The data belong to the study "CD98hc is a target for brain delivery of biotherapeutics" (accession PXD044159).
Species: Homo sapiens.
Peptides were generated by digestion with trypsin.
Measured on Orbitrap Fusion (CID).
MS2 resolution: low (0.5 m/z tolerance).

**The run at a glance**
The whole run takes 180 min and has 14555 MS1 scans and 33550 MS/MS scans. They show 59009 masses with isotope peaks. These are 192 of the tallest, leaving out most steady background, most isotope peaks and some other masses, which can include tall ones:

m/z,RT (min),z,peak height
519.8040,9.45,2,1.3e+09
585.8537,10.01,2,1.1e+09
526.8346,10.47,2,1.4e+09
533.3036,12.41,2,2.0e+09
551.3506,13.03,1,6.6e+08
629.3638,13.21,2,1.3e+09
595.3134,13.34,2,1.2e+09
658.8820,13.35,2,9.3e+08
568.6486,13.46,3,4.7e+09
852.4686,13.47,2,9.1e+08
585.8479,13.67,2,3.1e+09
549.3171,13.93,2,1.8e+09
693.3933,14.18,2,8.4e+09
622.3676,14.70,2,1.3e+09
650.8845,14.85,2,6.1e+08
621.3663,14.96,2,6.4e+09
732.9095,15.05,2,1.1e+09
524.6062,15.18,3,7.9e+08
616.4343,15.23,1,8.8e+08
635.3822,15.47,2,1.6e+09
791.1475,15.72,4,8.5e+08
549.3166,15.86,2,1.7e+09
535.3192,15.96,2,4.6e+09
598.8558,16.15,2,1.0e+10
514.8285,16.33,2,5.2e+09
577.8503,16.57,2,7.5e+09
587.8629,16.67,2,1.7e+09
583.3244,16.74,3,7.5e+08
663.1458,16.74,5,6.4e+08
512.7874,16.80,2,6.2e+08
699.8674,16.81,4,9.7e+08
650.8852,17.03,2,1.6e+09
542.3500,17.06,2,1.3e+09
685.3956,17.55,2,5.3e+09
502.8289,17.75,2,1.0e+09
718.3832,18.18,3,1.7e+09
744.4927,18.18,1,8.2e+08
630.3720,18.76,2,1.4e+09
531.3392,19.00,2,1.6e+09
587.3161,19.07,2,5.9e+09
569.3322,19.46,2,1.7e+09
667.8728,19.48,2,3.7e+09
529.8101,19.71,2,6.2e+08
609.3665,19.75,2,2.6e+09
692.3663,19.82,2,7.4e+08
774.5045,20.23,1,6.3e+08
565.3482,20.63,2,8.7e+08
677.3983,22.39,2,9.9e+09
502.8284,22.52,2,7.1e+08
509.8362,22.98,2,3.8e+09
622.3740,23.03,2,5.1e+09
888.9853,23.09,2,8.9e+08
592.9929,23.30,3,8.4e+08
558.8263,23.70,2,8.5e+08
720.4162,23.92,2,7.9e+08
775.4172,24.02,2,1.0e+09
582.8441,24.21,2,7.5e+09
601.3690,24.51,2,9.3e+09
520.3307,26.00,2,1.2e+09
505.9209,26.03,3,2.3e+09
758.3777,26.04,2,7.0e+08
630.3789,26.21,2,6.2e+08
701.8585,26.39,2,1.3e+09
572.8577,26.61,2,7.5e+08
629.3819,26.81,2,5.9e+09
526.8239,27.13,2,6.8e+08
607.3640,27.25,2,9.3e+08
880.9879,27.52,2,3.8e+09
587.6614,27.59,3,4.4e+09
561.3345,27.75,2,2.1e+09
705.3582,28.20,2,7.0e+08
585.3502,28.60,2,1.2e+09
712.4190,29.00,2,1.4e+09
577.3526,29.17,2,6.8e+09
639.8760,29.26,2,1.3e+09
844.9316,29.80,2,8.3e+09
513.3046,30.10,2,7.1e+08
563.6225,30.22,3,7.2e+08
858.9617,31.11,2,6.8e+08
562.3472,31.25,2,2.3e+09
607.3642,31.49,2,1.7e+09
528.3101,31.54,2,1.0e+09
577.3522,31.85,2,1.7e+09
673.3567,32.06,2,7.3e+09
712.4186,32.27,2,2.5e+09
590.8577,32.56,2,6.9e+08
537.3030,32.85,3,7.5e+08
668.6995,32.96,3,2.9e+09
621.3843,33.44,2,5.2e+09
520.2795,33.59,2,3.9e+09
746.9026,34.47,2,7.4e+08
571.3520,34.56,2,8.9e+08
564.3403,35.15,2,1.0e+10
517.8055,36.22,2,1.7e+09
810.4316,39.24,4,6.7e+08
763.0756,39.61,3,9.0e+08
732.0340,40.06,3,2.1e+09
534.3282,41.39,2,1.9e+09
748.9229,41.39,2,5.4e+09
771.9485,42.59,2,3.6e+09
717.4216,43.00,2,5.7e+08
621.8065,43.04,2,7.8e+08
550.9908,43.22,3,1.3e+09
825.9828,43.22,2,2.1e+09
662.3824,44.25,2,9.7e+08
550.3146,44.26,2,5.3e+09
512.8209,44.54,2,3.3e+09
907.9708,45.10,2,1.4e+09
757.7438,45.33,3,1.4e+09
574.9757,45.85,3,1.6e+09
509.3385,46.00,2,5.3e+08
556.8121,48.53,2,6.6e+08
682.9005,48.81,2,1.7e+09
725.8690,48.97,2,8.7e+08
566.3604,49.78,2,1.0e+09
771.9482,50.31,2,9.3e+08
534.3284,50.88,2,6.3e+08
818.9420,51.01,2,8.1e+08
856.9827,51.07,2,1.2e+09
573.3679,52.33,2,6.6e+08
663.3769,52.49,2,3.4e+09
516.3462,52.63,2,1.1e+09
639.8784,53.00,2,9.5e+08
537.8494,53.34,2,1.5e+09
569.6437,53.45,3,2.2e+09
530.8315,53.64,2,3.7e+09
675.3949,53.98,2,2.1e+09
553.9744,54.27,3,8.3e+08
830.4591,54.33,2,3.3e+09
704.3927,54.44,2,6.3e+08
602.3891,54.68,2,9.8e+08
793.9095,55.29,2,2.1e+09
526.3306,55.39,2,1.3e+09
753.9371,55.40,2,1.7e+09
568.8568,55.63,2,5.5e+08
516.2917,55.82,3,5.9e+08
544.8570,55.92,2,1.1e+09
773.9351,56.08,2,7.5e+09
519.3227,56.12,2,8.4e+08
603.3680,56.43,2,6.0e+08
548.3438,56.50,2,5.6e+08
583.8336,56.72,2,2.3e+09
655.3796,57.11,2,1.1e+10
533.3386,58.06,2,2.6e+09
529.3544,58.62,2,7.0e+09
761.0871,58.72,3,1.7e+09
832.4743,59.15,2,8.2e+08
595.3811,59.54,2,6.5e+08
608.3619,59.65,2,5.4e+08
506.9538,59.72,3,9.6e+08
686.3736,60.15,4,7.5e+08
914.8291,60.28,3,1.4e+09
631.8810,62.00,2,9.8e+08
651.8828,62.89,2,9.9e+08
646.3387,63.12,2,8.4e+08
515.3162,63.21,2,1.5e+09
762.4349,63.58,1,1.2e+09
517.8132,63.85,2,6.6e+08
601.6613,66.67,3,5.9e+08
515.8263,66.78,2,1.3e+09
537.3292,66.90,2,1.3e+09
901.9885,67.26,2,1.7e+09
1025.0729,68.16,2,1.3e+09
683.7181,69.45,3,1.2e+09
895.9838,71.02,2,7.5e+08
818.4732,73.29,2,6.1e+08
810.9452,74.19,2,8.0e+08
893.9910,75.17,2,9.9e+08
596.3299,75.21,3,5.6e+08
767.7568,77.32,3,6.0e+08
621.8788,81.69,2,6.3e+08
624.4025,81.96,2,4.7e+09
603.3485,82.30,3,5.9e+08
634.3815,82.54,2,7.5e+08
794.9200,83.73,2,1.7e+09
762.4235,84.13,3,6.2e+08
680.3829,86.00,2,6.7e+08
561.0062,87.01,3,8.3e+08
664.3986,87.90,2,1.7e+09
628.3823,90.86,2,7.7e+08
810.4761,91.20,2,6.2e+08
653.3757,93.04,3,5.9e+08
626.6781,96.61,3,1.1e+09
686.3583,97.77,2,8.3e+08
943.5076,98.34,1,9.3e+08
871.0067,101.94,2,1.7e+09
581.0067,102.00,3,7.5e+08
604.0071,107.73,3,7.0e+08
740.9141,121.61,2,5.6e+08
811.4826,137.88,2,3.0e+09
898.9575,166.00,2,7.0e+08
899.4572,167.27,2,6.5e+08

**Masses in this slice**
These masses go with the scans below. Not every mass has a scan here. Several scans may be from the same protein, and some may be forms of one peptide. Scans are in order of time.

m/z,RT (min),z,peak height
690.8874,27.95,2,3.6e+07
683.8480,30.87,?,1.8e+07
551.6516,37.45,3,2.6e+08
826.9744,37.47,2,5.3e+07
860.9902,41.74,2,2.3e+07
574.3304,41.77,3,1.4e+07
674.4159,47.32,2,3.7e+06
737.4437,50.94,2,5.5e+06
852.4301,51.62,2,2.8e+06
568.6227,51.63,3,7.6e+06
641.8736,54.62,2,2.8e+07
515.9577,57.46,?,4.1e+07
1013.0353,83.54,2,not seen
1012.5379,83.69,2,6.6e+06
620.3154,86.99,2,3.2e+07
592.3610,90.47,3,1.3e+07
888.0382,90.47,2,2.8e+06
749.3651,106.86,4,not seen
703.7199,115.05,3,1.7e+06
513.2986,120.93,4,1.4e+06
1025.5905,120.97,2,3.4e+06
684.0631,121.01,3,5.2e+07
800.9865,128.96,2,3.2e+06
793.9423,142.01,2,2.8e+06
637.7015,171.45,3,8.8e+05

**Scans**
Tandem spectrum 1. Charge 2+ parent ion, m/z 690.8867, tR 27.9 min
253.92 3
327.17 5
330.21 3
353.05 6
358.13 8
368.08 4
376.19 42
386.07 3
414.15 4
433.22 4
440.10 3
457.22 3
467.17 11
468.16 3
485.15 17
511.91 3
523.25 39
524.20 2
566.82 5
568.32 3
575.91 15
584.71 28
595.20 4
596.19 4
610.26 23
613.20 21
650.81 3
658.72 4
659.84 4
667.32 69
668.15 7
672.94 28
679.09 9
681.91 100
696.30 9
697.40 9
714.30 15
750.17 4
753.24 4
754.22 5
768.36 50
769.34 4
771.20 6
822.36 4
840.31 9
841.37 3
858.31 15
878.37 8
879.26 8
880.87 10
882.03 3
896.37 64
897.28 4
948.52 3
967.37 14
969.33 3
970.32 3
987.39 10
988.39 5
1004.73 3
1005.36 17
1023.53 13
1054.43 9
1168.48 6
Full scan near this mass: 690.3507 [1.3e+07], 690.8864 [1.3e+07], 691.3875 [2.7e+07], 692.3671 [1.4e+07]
Assigned peaks: 327.17 b3+, 358.13 y1-H2O+, 376.19 y1+, 386.07 a4+, 414.15 b4+, 467.17 b5-H2O+, 485.15 b5+, 523.25 y2+, 524.20 y2+ isotope, 575.91 y9-H2O++, 584.71 y9++, 595.20 b6-H2O+, 596.19 b6-NH3+, 610.26 y3+, 613.20 b6+, 667.32 y4+, 668.15 y4+ isotope, 681.91 p-H2O++, 696.30 b7-H2O+, 714.30 b7+, 753.24 b8-H2O+, 754.22 b8-NH3+, 768.36 y5+, 769.34 y5+ isotope, 771.20 b8+, 840.31 b9-H2O+, 858.31 b9+, 878.37 y6-H2O+, 896.37 y6+, 897.28 y6+ isotope, 967.37 y7+, 987.39 b10-H2O+, 1005.36 b10+, 1054.43 y8+, 1168.48 y9+
Call: IVNSAQTGSFK[TMT6plex] [0.99]

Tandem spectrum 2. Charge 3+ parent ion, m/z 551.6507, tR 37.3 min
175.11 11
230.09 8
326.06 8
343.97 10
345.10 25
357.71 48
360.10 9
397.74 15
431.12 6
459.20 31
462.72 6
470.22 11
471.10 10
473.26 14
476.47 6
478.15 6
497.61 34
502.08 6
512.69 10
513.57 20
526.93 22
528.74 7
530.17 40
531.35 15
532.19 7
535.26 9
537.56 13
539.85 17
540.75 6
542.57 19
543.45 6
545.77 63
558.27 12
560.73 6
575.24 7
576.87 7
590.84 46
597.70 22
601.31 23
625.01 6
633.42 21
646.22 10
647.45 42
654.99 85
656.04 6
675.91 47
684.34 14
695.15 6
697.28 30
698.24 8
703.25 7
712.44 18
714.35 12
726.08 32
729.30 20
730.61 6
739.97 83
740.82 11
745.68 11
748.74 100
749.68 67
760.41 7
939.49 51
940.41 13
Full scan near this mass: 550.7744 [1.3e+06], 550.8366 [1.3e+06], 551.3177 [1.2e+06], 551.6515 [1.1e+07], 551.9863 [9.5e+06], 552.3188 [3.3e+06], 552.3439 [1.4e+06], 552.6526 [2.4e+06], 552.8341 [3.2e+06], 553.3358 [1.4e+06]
Assigned peaks: 175.11 y1+, 345.10 b1+, 357.71 b4++, 360.10 y3+, 431.12 a2+, 459.20 b2+, 462.72 b6++, 470.22 y8++, 473.26 y4+, 526.93 b7++, 530.17 a3+, 545.77 p-H2O+++, 558.27 b3+, 590.84 b8++, 597.70 y10++, 601.31 y5+, 647.45 b9++, 654.99 y11++, 675.91 b10++, 714.35 b4+, 729.30 y6+, 739.97 b11++, 939.49 y8+, 940.41 y8+ isotope
Call: [TMT6plex]-DNVRPLQQLGQR [0.99]

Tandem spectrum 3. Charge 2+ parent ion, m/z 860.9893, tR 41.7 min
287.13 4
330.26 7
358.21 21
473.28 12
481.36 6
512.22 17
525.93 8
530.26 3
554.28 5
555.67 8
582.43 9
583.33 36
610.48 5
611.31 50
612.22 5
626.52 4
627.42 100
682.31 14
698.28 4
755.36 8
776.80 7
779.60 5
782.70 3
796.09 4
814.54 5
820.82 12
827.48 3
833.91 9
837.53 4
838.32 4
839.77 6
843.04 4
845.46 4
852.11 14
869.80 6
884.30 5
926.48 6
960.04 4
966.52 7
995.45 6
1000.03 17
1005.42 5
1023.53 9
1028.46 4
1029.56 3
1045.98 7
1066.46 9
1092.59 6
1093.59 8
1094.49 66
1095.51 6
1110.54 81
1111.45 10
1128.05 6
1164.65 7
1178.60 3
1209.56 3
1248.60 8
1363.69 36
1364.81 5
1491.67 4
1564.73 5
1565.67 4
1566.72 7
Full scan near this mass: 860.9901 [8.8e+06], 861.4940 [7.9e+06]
Assigned peaks: 287.13 b1+, 330.26 a2+, 358.21 b2+, 473.28 y2+, 512.22 b4+, 530.26 y3+, 555.67 y10++, 583.33 a5+, 611.31 b5+, 612.22 b5+ isotope, 627.42 y4+, 682.31 y13++, 698.28 y5+, 755.36 y6+, 852.11 p-H2O++, 926.48 y8+, 966.52 b9+, 1005.42 b10-H2O+, 1023.53 b10+, 1066.46 a11+, 1092.59 y10-H2O+, 1093.59 y10-NH3+, 1094.49 b11+, 1095.51 b11+ isotope, 1110.54 y10+, 1111.45 y10+ isotope, 1209.56 y11+, 1248.60 b13+, 1363.69 y13+, 1364.81 y13+ isotope
Call: [TMT6plex]-GAPGVPSGNGAPGPK[TMT6plex] [0.99]

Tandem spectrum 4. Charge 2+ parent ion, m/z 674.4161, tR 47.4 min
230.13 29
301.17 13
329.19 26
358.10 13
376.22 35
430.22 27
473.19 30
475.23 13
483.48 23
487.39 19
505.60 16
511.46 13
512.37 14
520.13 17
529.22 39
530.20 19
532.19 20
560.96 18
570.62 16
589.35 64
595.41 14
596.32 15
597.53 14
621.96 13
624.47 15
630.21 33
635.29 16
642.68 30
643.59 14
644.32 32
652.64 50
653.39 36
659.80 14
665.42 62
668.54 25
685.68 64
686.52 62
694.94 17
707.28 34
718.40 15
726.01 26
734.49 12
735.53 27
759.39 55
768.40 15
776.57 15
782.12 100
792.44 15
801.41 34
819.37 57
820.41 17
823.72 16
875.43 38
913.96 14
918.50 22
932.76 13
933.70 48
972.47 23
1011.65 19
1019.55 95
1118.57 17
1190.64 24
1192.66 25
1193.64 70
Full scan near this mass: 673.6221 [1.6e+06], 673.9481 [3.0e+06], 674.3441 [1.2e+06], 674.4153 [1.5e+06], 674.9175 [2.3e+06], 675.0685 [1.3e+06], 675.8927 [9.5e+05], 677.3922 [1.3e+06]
Assigned peaks: 301.17 a1+, 329.19 b1+, 376.22 y1+, 430.22 b2+, 475.23 y2+, 529.22 b3+, 532.19 y3+, 589.35 y4+, 630.21 b4+, 665.42 p-H2O++, 718.40 y5+, 759.39 b5+, 819.37 y6+, 820.41 y6+ isotope, 918.50 y7+, 972.47 b8+, 1019.55 y8+
Call: [TMT6plex]-VTVTEGGVK[TMT6plex] [0.99]

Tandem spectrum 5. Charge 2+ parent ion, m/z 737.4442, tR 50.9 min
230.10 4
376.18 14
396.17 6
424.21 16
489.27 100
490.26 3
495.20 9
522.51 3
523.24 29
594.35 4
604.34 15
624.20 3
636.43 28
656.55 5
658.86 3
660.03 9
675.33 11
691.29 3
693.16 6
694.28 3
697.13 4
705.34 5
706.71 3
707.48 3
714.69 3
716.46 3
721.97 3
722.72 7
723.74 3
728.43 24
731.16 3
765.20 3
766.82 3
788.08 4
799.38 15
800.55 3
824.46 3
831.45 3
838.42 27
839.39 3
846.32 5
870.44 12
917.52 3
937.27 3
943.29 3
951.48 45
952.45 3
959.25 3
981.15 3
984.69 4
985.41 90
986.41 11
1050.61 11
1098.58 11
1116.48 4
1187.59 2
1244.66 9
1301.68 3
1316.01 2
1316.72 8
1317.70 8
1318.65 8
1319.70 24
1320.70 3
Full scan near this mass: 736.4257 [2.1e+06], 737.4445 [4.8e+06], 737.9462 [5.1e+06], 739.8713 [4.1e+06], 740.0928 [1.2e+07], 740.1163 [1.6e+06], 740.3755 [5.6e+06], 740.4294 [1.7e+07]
Assigned peaks: 376.18 y1+, 396.17 a2+, 424.21 b2+, 489.27 y2+, 490.26 y2+ isotope, 495.20 a3+, 523.24 b3+, 594.35 y8++, 604.34 y3+, 636.43 b4+, 675.33 y4+, 728.43 p-H2O++, 799.38 b5+, 800.55 b5+ isotope, 838.42 y5+, 839.39 y5+ isotope, 870.44 b6+, 951.48 y6+, 952.45 y6+ isotope, 985.41 b7+, 986.41 b7+ isotope, 1050.61 y7+, 1098.58 b8+, 1187.59 y8+
Call: [TMT6plex]-GHVLYADIK[TMT6plex] [0.99]

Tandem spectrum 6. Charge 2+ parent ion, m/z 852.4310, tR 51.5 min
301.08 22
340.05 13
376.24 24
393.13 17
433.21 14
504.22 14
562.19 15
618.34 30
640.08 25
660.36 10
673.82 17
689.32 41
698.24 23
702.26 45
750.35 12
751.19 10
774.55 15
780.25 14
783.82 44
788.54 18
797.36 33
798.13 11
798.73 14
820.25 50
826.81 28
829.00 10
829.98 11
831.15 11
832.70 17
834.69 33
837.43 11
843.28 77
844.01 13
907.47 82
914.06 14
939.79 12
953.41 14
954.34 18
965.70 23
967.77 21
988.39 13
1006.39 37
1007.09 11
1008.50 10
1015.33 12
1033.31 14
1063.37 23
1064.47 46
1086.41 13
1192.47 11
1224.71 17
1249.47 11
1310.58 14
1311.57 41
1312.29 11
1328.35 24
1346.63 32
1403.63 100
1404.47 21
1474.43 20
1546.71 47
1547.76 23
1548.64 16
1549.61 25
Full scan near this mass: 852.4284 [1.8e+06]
Assigned peaks: 301.08 b2+, 340.05 b3-H2O+, 376.24 y1+, 433.21 y2+, 504.22 y3+, 618.34 y4+, 673.82 y11++, 689.32 y5+, 698.24 b6+, 702.26 y12++, 783.82 y13++, 797.36 b7+, 820.25 y6+, 843.28 p-H2O++, 907.47 y7+, 1006.39 y8+, 1015.33 b9+, 1086.41 b10+, 1192.47 y9+, 1249.47 y10+, 1310.58 b13-H2O+, 1346.63 y11+, 1403.63 y12+, 1404.47 y12+ isotope
Call: HYGPGWVSMANAGK[TMT6plex] [0.99]

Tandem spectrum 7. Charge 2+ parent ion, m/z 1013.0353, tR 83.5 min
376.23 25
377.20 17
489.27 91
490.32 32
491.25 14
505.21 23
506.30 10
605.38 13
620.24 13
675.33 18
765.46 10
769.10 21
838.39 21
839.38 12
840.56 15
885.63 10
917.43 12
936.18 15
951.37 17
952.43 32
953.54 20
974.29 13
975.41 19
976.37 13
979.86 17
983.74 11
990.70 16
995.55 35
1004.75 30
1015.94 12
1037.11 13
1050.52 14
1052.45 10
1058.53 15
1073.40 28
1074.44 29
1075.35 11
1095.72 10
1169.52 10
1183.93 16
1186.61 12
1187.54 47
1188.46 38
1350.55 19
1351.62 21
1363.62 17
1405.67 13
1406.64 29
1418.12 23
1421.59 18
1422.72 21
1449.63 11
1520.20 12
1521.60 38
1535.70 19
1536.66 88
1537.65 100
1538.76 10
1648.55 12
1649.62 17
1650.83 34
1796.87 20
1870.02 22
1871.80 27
Assigned peaks: 376.23 y1+, 377.20 b1+, 489.27 y2+, 490.32 y2+ isotope, 491.25 b2+, 620.24 b3+, 675.33 y4+, 838.39 y5+, 839.38 y5+ isotope, 951.37 y6+, 974.29 b6+, 1050.52 y7+, 1073.40 b7+, 1169.52 b8-NH3+, 1186.61 b8+, 1187.54 y8+, 1188.46 y8+ isotope, 1535.70 b11+
Call: [TMT6plex]-FNEC[Carbamidomethyl]GHVLYADIK[TMT6plex] as its M+1 isotope [0.35] or anything else [0.65]

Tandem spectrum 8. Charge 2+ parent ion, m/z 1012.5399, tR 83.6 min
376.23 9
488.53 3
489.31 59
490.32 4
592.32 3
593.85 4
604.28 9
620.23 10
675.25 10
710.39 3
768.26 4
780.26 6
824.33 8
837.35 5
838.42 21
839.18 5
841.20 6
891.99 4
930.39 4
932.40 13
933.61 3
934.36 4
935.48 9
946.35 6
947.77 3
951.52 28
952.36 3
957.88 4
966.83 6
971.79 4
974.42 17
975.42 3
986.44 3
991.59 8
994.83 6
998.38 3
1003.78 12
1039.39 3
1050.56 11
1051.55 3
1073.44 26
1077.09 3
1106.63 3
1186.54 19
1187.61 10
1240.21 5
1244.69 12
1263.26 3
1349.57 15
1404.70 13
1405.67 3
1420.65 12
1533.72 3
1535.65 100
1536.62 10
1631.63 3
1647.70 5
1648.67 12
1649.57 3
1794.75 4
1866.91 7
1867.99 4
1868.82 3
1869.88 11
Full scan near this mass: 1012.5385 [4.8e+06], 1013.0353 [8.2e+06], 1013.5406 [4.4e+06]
Compared with scan 5, this peptide measures about 550.19 Da heavier. Recurring here: that scan's y1+, y2+, y3+, y5+, y6+, y7+ and y8+. Shifted by that mass: that scan's b2+ to 974.42 (b6+ here), b3+ to 1073.44 (b7+ here), b4+ to 1186.54 (b8+ here), b5+ to 1349.57 (b9+ here), b6+ to 1420.65 (b10+ here).
Assigned peaks: 376.23 y1+, 489.31 y2+, 490.32 y2+ isotope, 592.32 a3+, 604.28 y3+, 620.23 b3+, 675.25 y4+ or b9++, 768.26 b11++, 780.26 b4+, 824.33 y12++, 837.35 b5+, 838.42 y5+, 946.35 a6+, 951.52 y6+, 952.36 y6+ isotope, 974.42 b6+, 975.42 b6+ isotope, 1003.78 p-H2O++, 1050.56 y7+, 1051.55 y7+ isotope, 1073.44 b7+, 1186.54 b8+, 1187.61 y8+, 1244.69 y9+, 1349.57 b9+, 1404.70 y10+, 1405.67 y10+ isotope, 1420.65 b10+, 1533.72 y11+, 1535.65 b11+, 1536.62 b11+ isotope, 1631.63 b12-NH3+, 1647.70 y12+, 1648.67 b12+, 1649.57 b12+ isotope
Call: [TMT6plex]-FNEC[Carbamidomethyl]GHVLYADIK[TMT6plex] [0.99]

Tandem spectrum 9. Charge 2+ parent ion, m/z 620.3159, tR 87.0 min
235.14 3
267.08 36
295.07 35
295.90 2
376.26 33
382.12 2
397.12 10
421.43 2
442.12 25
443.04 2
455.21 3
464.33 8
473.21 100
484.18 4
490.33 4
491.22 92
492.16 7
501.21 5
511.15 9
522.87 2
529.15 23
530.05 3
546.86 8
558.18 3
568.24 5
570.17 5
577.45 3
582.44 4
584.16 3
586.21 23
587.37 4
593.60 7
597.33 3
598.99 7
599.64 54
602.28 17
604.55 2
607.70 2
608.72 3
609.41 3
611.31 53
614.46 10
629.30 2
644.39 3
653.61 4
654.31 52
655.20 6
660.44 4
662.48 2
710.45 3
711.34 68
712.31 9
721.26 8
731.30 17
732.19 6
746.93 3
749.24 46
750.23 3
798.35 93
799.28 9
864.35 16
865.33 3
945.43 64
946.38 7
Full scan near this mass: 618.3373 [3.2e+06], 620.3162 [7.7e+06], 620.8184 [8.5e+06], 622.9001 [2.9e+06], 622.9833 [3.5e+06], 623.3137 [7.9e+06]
Assigned peaks: 267.08 a2+, 295.07 b2+, 376.26 y1+, 442.12 b3+, 443.04 b3+ isotope, 473.21 y6++ or y2-H2O+, 491.22 y2+, 492.16 y2+ isotope, 501.21 a4+, 511.15 b4-H2O+, 529.15 b4+, 530.05 b4+ isotope, 546.86 y7++, 558.18 a5+, 568.24 b5-H2O+, 586.21 b5+, 587.37 b5+ isotope, 611.31 p-H2O++, 654.31 y3+, 655.20 y3+ isotope, 711.34 y4+, 712.31 y4+ isotope, 721.26 a6+, 731.30 b6-H2O+, 732.19 b6-H2O+ isotope, 749.24 b6+, 750.23 b6+ isotope, 798.35 y5+, 799.28 y5+ isotope, 864.35 b7+, 865.33 b7+ isotope, 945.43 y6+, 946.38 y6+ isotope
Call: FFFSGYDK[TMT6plex] [0.99]

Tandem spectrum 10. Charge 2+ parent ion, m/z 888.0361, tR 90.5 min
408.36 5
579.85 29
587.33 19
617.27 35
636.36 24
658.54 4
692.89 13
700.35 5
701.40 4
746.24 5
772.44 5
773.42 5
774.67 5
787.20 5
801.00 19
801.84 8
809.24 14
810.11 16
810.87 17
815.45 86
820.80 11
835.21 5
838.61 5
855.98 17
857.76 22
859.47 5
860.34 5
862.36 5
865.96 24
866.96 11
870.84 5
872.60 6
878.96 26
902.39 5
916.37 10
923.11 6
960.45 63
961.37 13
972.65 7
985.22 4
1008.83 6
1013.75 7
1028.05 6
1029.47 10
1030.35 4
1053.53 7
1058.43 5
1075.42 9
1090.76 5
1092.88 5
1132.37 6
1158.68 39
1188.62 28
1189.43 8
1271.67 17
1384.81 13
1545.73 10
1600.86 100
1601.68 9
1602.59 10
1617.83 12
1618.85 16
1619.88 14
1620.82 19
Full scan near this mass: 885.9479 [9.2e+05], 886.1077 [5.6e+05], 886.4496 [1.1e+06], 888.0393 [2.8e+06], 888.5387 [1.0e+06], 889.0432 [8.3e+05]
Assigned peaks: 579.85 b6++, 587.33 b1+, 617.27 y5+, 636.36 b7++, 692.89 b8++, 700.35 b2+, 746.24 y6+, 801.00 b10++, 815.45 b3+, 859.47 y7+, 878.96 p-H2O++, 916.37 b4+, 960.45 y8+, 961.37 y8+ isotope, 1029.47 b5+, 1030.35 b5+ isotope, 1058.43 y9-NH3+, 1075.42 y9+, 1158.68 b6+, 1188.62 y10+, 1189.43 y10+ isotope, 1271.67 b7+, 1384.81 b8+, 1600.86 b10+, 1601.68 b10+ isotope
Call: [TMT6plex]-K[TMT6plex]IDTIEIITDR [0.99]

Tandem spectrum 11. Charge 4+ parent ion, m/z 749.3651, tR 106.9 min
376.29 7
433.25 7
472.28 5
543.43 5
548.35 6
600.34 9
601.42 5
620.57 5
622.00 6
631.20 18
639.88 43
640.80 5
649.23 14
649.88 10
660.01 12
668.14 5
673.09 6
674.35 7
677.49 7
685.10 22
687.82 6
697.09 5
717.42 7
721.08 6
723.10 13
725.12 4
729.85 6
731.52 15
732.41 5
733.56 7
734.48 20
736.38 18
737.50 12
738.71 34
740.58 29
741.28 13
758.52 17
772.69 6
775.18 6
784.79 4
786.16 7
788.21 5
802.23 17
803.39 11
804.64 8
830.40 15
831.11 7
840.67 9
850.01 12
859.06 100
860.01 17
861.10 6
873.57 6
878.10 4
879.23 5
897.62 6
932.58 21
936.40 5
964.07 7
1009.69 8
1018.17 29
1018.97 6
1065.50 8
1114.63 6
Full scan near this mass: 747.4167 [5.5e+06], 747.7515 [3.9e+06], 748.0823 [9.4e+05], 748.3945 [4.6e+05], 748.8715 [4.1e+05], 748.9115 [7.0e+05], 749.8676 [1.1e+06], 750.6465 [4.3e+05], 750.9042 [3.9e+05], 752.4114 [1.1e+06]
Assigned peaks: 543.43 b3+, 639.88 b9++, 649.23 y15++, 674.35 b4+, 685.10 y16++, 731.52 y24+++ or b12-H2O++, 740.58 b12++, 758.52 y17++, 802.23 y18++, 830.40 y19++, 840.67 b14-H2O++, 859.06 y20++, 1018.17 y23++, 1114.63 b8-NH3+
Call: [TMT6plex]-AIEMER[Deamidated]GNFGGSFAGSFGGAGGHAPGVAR [0.60] or [TMT6plex]-AIEMERGN[Deamidated]FGGSFAGSFGGAGGHAPGVAR [0.35]

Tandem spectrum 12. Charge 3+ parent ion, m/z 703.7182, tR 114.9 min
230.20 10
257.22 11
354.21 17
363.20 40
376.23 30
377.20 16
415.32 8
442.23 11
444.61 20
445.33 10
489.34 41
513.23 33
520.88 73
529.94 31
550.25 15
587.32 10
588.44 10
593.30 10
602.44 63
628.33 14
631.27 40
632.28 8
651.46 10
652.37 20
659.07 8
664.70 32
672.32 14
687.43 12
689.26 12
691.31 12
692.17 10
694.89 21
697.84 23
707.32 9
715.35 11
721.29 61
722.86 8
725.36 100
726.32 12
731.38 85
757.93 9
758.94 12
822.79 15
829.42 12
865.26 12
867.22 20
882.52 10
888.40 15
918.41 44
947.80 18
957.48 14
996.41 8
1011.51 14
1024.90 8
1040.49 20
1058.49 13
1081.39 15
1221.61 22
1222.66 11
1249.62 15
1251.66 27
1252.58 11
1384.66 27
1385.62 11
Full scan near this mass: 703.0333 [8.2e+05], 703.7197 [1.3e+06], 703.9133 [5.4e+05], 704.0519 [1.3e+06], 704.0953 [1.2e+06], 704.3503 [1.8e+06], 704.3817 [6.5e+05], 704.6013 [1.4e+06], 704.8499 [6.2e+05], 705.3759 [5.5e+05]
Assigned peaks: 257.22 y2++, 363.20 y4++, 376.23 y1+, 513.23 y2+, 520.88 b7-H2O++, 529.94 b7++, 587.32 b3+, 602.44 b8-H2O++, 628.33 y3+, 697.84 p-H2O+++, 707.32 y4-H2O+, 725.36 y4+, 726.32 y4+ isotope, 829.42 b5+, 867.22 y12++ or b12++, 888.40 y5+, 957.48 b6+, 1058.49 b7+, 1221.61 b8+, 1222.66 b8+ isotope, 1384.66 b9+, 1385.62 b9+ isotope
Call: [TMT6plex]-FPLIEQTYYPN[Deamidated]HK[TMT6plex] [0.99]

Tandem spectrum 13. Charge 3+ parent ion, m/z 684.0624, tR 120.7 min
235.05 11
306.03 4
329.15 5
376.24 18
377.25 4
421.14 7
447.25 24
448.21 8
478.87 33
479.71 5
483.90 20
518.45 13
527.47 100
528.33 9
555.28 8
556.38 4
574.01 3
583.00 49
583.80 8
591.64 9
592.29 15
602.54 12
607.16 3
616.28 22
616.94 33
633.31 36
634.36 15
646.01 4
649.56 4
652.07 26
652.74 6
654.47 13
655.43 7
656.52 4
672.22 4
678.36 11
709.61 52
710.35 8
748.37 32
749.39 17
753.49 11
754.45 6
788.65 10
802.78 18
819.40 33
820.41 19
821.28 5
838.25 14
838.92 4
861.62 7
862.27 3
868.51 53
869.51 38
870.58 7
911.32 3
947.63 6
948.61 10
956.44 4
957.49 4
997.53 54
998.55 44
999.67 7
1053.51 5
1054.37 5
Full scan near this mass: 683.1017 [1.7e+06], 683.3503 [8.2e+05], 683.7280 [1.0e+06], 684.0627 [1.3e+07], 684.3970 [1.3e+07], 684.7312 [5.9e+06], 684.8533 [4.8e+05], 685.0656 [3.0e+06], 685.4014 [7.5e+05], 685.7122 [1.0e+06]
Assigned peaks: 329.15 b1+, 376.24 y1+, 377.25 y1+ isotope, 447.25 y2+, 448.21 y2+ isotope, 478.87 y6++, 518.45 y7-H2O++, 527.47 y7++, 555.28 b3+, 592.29 y8++, 616.28 b9++ or y3-NH3+, 633.31 y3+, 634.36 y3+ isotope, 652.07 b10++, 654.47 b4+, 655.43 b4+ isotope, 678.36 p-H2O+++, 709.61 b11++, 748.37 y4+, 749.39 y4+ isotope, 753.49 b5+, 754.45 b5+ isotope, 802.78 b12++, 819.40 y5+, 820.41 y5+ isotope, 838.25 b13++, 861.62 y13++, 868.51 b6+, 956.44 y6+, 997.53 b7+, 998.55 b7+ isotope, 1053.51 y7+
Call: [TMT6plex]-VLLVVDEPHADWAK[TMT6plex] [0.99]

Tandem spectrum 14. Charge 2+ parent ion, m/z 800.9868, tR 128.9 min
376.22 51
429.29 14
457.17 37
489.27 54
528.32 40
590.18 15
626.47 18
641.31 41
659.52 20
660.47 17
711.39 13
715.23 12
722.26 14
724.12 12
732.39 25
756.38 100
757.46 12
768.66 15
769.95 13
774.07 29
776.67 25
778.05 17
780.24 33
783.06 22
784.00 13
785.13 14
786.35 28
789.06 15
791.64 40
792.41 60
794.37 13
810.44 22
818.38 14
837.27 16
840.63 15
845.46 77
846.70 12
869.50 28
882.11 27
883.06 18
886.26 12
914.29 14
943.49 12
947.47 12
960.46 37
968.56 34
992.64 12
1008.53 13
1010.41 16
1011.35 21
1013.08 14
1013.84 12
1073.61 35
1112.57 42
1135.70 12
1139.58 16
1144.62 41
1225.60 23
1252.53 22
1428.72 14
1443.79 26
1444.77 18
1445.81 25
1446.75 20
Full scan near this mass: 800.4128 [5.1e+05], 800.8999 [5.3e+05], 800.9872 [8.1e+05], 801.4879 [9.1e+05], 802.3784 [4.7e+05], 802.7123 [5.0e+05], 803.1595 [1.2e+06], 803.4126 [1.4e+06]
Assigned peaks: 376.22 y1+, 429.29 a2+, 457.17 b2+, 489.27 y2+, 528.32 b3+, 641.31 b4+, 732.39 y4+, 756.38 b5+, 757.46 b5+ isotope, 792.41 p-H2O++, 845.46 y5+, 869.50 b6+, 943.49 y6-NH3+, 960.46 y6+, 1073.61 y7+, 1112.57 b8+, 1144.62 y8+, 1225.60 b9+
Call: [TMT6plex]-NLALDINELK[TMT6plex] [0.99]

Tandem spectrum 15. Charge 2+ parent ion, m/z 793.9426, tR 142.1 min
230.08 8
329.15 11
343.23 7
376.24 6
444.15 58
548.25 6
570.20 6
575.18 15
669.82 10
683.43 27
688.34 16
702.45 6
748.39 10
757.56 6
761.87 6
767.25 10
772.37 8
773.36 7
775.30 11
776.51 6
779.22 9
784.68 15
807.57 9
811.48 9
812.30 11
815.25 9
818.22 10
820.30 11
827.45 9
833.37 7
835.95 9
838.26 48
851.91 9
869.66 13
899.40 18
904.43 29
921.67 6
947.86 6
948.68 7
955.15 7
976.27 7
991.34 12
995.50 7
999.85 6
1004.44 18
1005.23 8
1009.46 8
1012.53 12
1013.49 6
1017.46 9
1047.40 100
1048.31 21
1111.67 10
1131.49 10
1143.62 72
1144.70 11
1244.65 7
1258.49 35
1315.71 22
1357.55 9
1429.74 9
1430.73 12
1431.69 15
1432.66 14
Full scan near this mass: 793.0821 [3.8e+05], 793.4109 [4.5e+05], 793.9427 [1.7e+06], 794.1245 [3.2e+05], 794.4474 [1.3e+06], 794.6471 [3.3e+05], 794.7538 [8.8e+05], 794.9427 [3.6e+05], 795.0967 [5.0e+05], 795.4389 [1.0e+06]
Assigned peaks: 329.15 b1+, 343.23 y3+, 444.15 b2+, 570.20 y5+, 575.18 b3+, 683.43 y6+, 688.34 b4+, 775.30 b5+, 784.68 p-H2O++, 812.30 y7+, 899.40 y8+, 904.43 b6+, 995.50 y9-NH3+, 1012.53 y9+, 1013.49 y9+ isotope, 1017.46 b7+, 1131.49 b8+, 1143.62 y10+, 1144.70 y10+ isotope, 1244.65 b9+, 1258.49 y11+, 1315.71 b10+
Call: [TMT6plex]-VDMLSEINIAPR [0.99]

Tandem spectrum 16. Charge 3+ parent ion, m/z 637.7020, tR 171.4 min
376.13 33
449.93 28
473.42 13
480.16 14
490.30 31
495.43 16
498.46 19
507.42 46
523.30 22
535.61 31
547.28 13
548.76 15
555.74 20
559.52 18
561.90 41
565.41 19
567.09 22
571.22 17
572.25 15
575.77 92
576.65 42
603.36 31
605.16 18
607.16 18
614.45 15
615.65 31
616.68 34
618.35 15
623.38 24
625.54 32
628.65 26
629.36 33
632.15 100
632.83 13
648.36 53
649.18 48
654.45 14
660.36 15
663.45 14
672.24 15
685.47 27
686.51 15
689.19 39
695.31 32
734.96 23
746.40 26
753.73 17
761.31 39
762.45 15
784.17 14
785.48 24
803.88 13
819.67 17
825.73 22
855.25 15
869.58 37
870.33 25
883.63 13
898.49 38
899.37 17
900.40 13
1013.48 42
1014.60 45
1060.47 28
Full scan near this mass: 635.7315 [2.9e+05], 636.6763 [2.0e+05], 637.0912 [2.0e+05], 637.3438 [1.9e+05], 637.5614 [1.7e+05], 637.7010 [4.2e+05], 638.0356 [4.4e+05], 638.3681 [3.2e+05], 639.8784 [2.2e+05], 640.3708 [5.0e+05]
Assigned peaks: 449.93 y7++ or b6++, 498.46 b7-H2O++ or y8-H2O++, 507.42 y8++ or b7++, 571.22 b3+, 575.77 b8++, 614.45 y10++, 623.38 b9-H2O++, 632.83 b9++, 648.36 y5+, 689.19 b10++, 746.40 b11++, 761.31 y6+, 762.45 y6+ isotope, 784.17 y13++, 819.67 b12++, 898.49 y7+ or b6+, 1013.48 y8+
Call: [TMT6plex]-DILLVN[Deamidated]DHLLNFVR [0.80] or anything else [0.20]

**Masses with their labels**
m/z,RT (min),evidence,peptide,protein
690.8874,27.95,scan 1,IVNSAQTGSFK[TMT6plex],ATP5MG
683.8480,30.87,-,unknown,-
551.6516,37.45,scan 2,[TMT6plex]-DNVRPLQQLGQR,CA4
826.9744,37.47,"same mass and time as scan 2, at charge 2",[TMT6plex]-DNVRPLQQLGQR,CA4
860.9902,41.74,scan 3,[TMT6plex]-GAPGVPSGNGAPGPK[TMT6plex],HNRNPM
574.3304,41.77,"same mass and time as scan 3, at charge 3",[TMT6plex]-GAPGVPSGNGAPGPK[TMT6plex],HNRNPM
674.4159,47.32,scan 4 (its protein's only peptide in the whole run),[TMT6plex]-VTVTEGGVK[TMT6plex],FBLL1 (rests on one peptide)
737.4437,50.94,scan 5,[TMT6plex]-GHVLYADIK[TMT6plex],HNRNPM
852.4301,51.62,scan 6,HYGPGWVSMANAGK[TMT6plex],PPIB
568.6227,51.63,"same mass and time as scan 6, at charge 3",HYGPGWVSMANAGK[TMT6plex],PPIB
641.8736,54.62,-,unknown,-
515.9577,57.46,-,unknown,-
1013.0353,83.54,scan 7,[TMT6plex]-FNEC[Carbamidomethyl]GHVLYADIK[TMT6plex] as its M+1 isotope (only a guess),"HNRNPM, if the peptide is right"
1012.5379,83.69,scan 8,[TMT6plex]-FNEC[Carbamidomethyl]GHVLYADIK[TMT6plex],HNRNPM
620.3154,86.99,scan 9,FFFSGYDK[TMT6plex],CA4
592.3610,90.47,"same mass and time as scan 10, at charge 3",[TMT6plex]-K[TMT6plex]IDTIEIITDR,HNRNPA2B1
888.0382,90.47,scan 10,[TMT6plex]-K[TMT6plex]IDTIEIITDR,HNRNPA2B1
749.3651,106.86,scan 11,[TMT6plex]-AIEMER[Deamidated]GNFGGSFAGSFGGAGGHAPGVAR (site uncertain),HNRNPM
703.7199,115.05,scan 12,[TMT6plex]-FPLIEQTYYPN[Deamidated]HK[TMT6plex],SYN2
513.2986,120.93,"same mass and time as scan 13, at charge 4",[TMT6plex]-VLLVVDEPHADWAK[TMT6plex],SYN2
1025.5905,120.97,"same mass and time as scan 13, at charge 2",[TMT6plex]-VLLVVDEPHADWAK[TMT6plex],SYN2
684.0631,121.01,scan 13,[TMT6plex]-VLLVVDEPHADWAK[TMT6plex],SYN2
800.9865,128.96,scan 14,[TMT6plex]-NLALDINELK[TMT6plex],CNOT1
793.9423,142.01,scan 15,[TMT6plex]-VDMLSEINIAPR,CNOT1
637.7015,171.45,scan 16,[TMT6plex]-DILLVN[Deamidated]DHLLNFVR (uncertain),"PDS5B, if the peptide is right"

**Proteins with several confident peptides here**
- Scans 2 and 9: 2 peptides of Carbonic anhydrase 4 (CA4, P22748). These scans cover residues 70-77 and 268-279 of its 312 residues.
- Scans 3, 5, 8 and 11: 4 peptides of Heterogeneous nuclear ribonucleoprotein M (HNRNPM, P52272). These scans cover residues 23-37, 622-650 and 673-685 of its 730 residues. Scan 7 may belong here too.
- Scans 12 and 13: 2 peptides of Synapsin-2 (SYN2, Q92777). These scans cover residues 115-128 and 244-256 of its 582 residues.
- Scans 14 and 15: 2 peptides of CCR4-NOT transcription complex subunit 1 (CNOT1, A5YKK6). These scans cover residues 1289-1298 and 2152-2163 of its 2376 residues.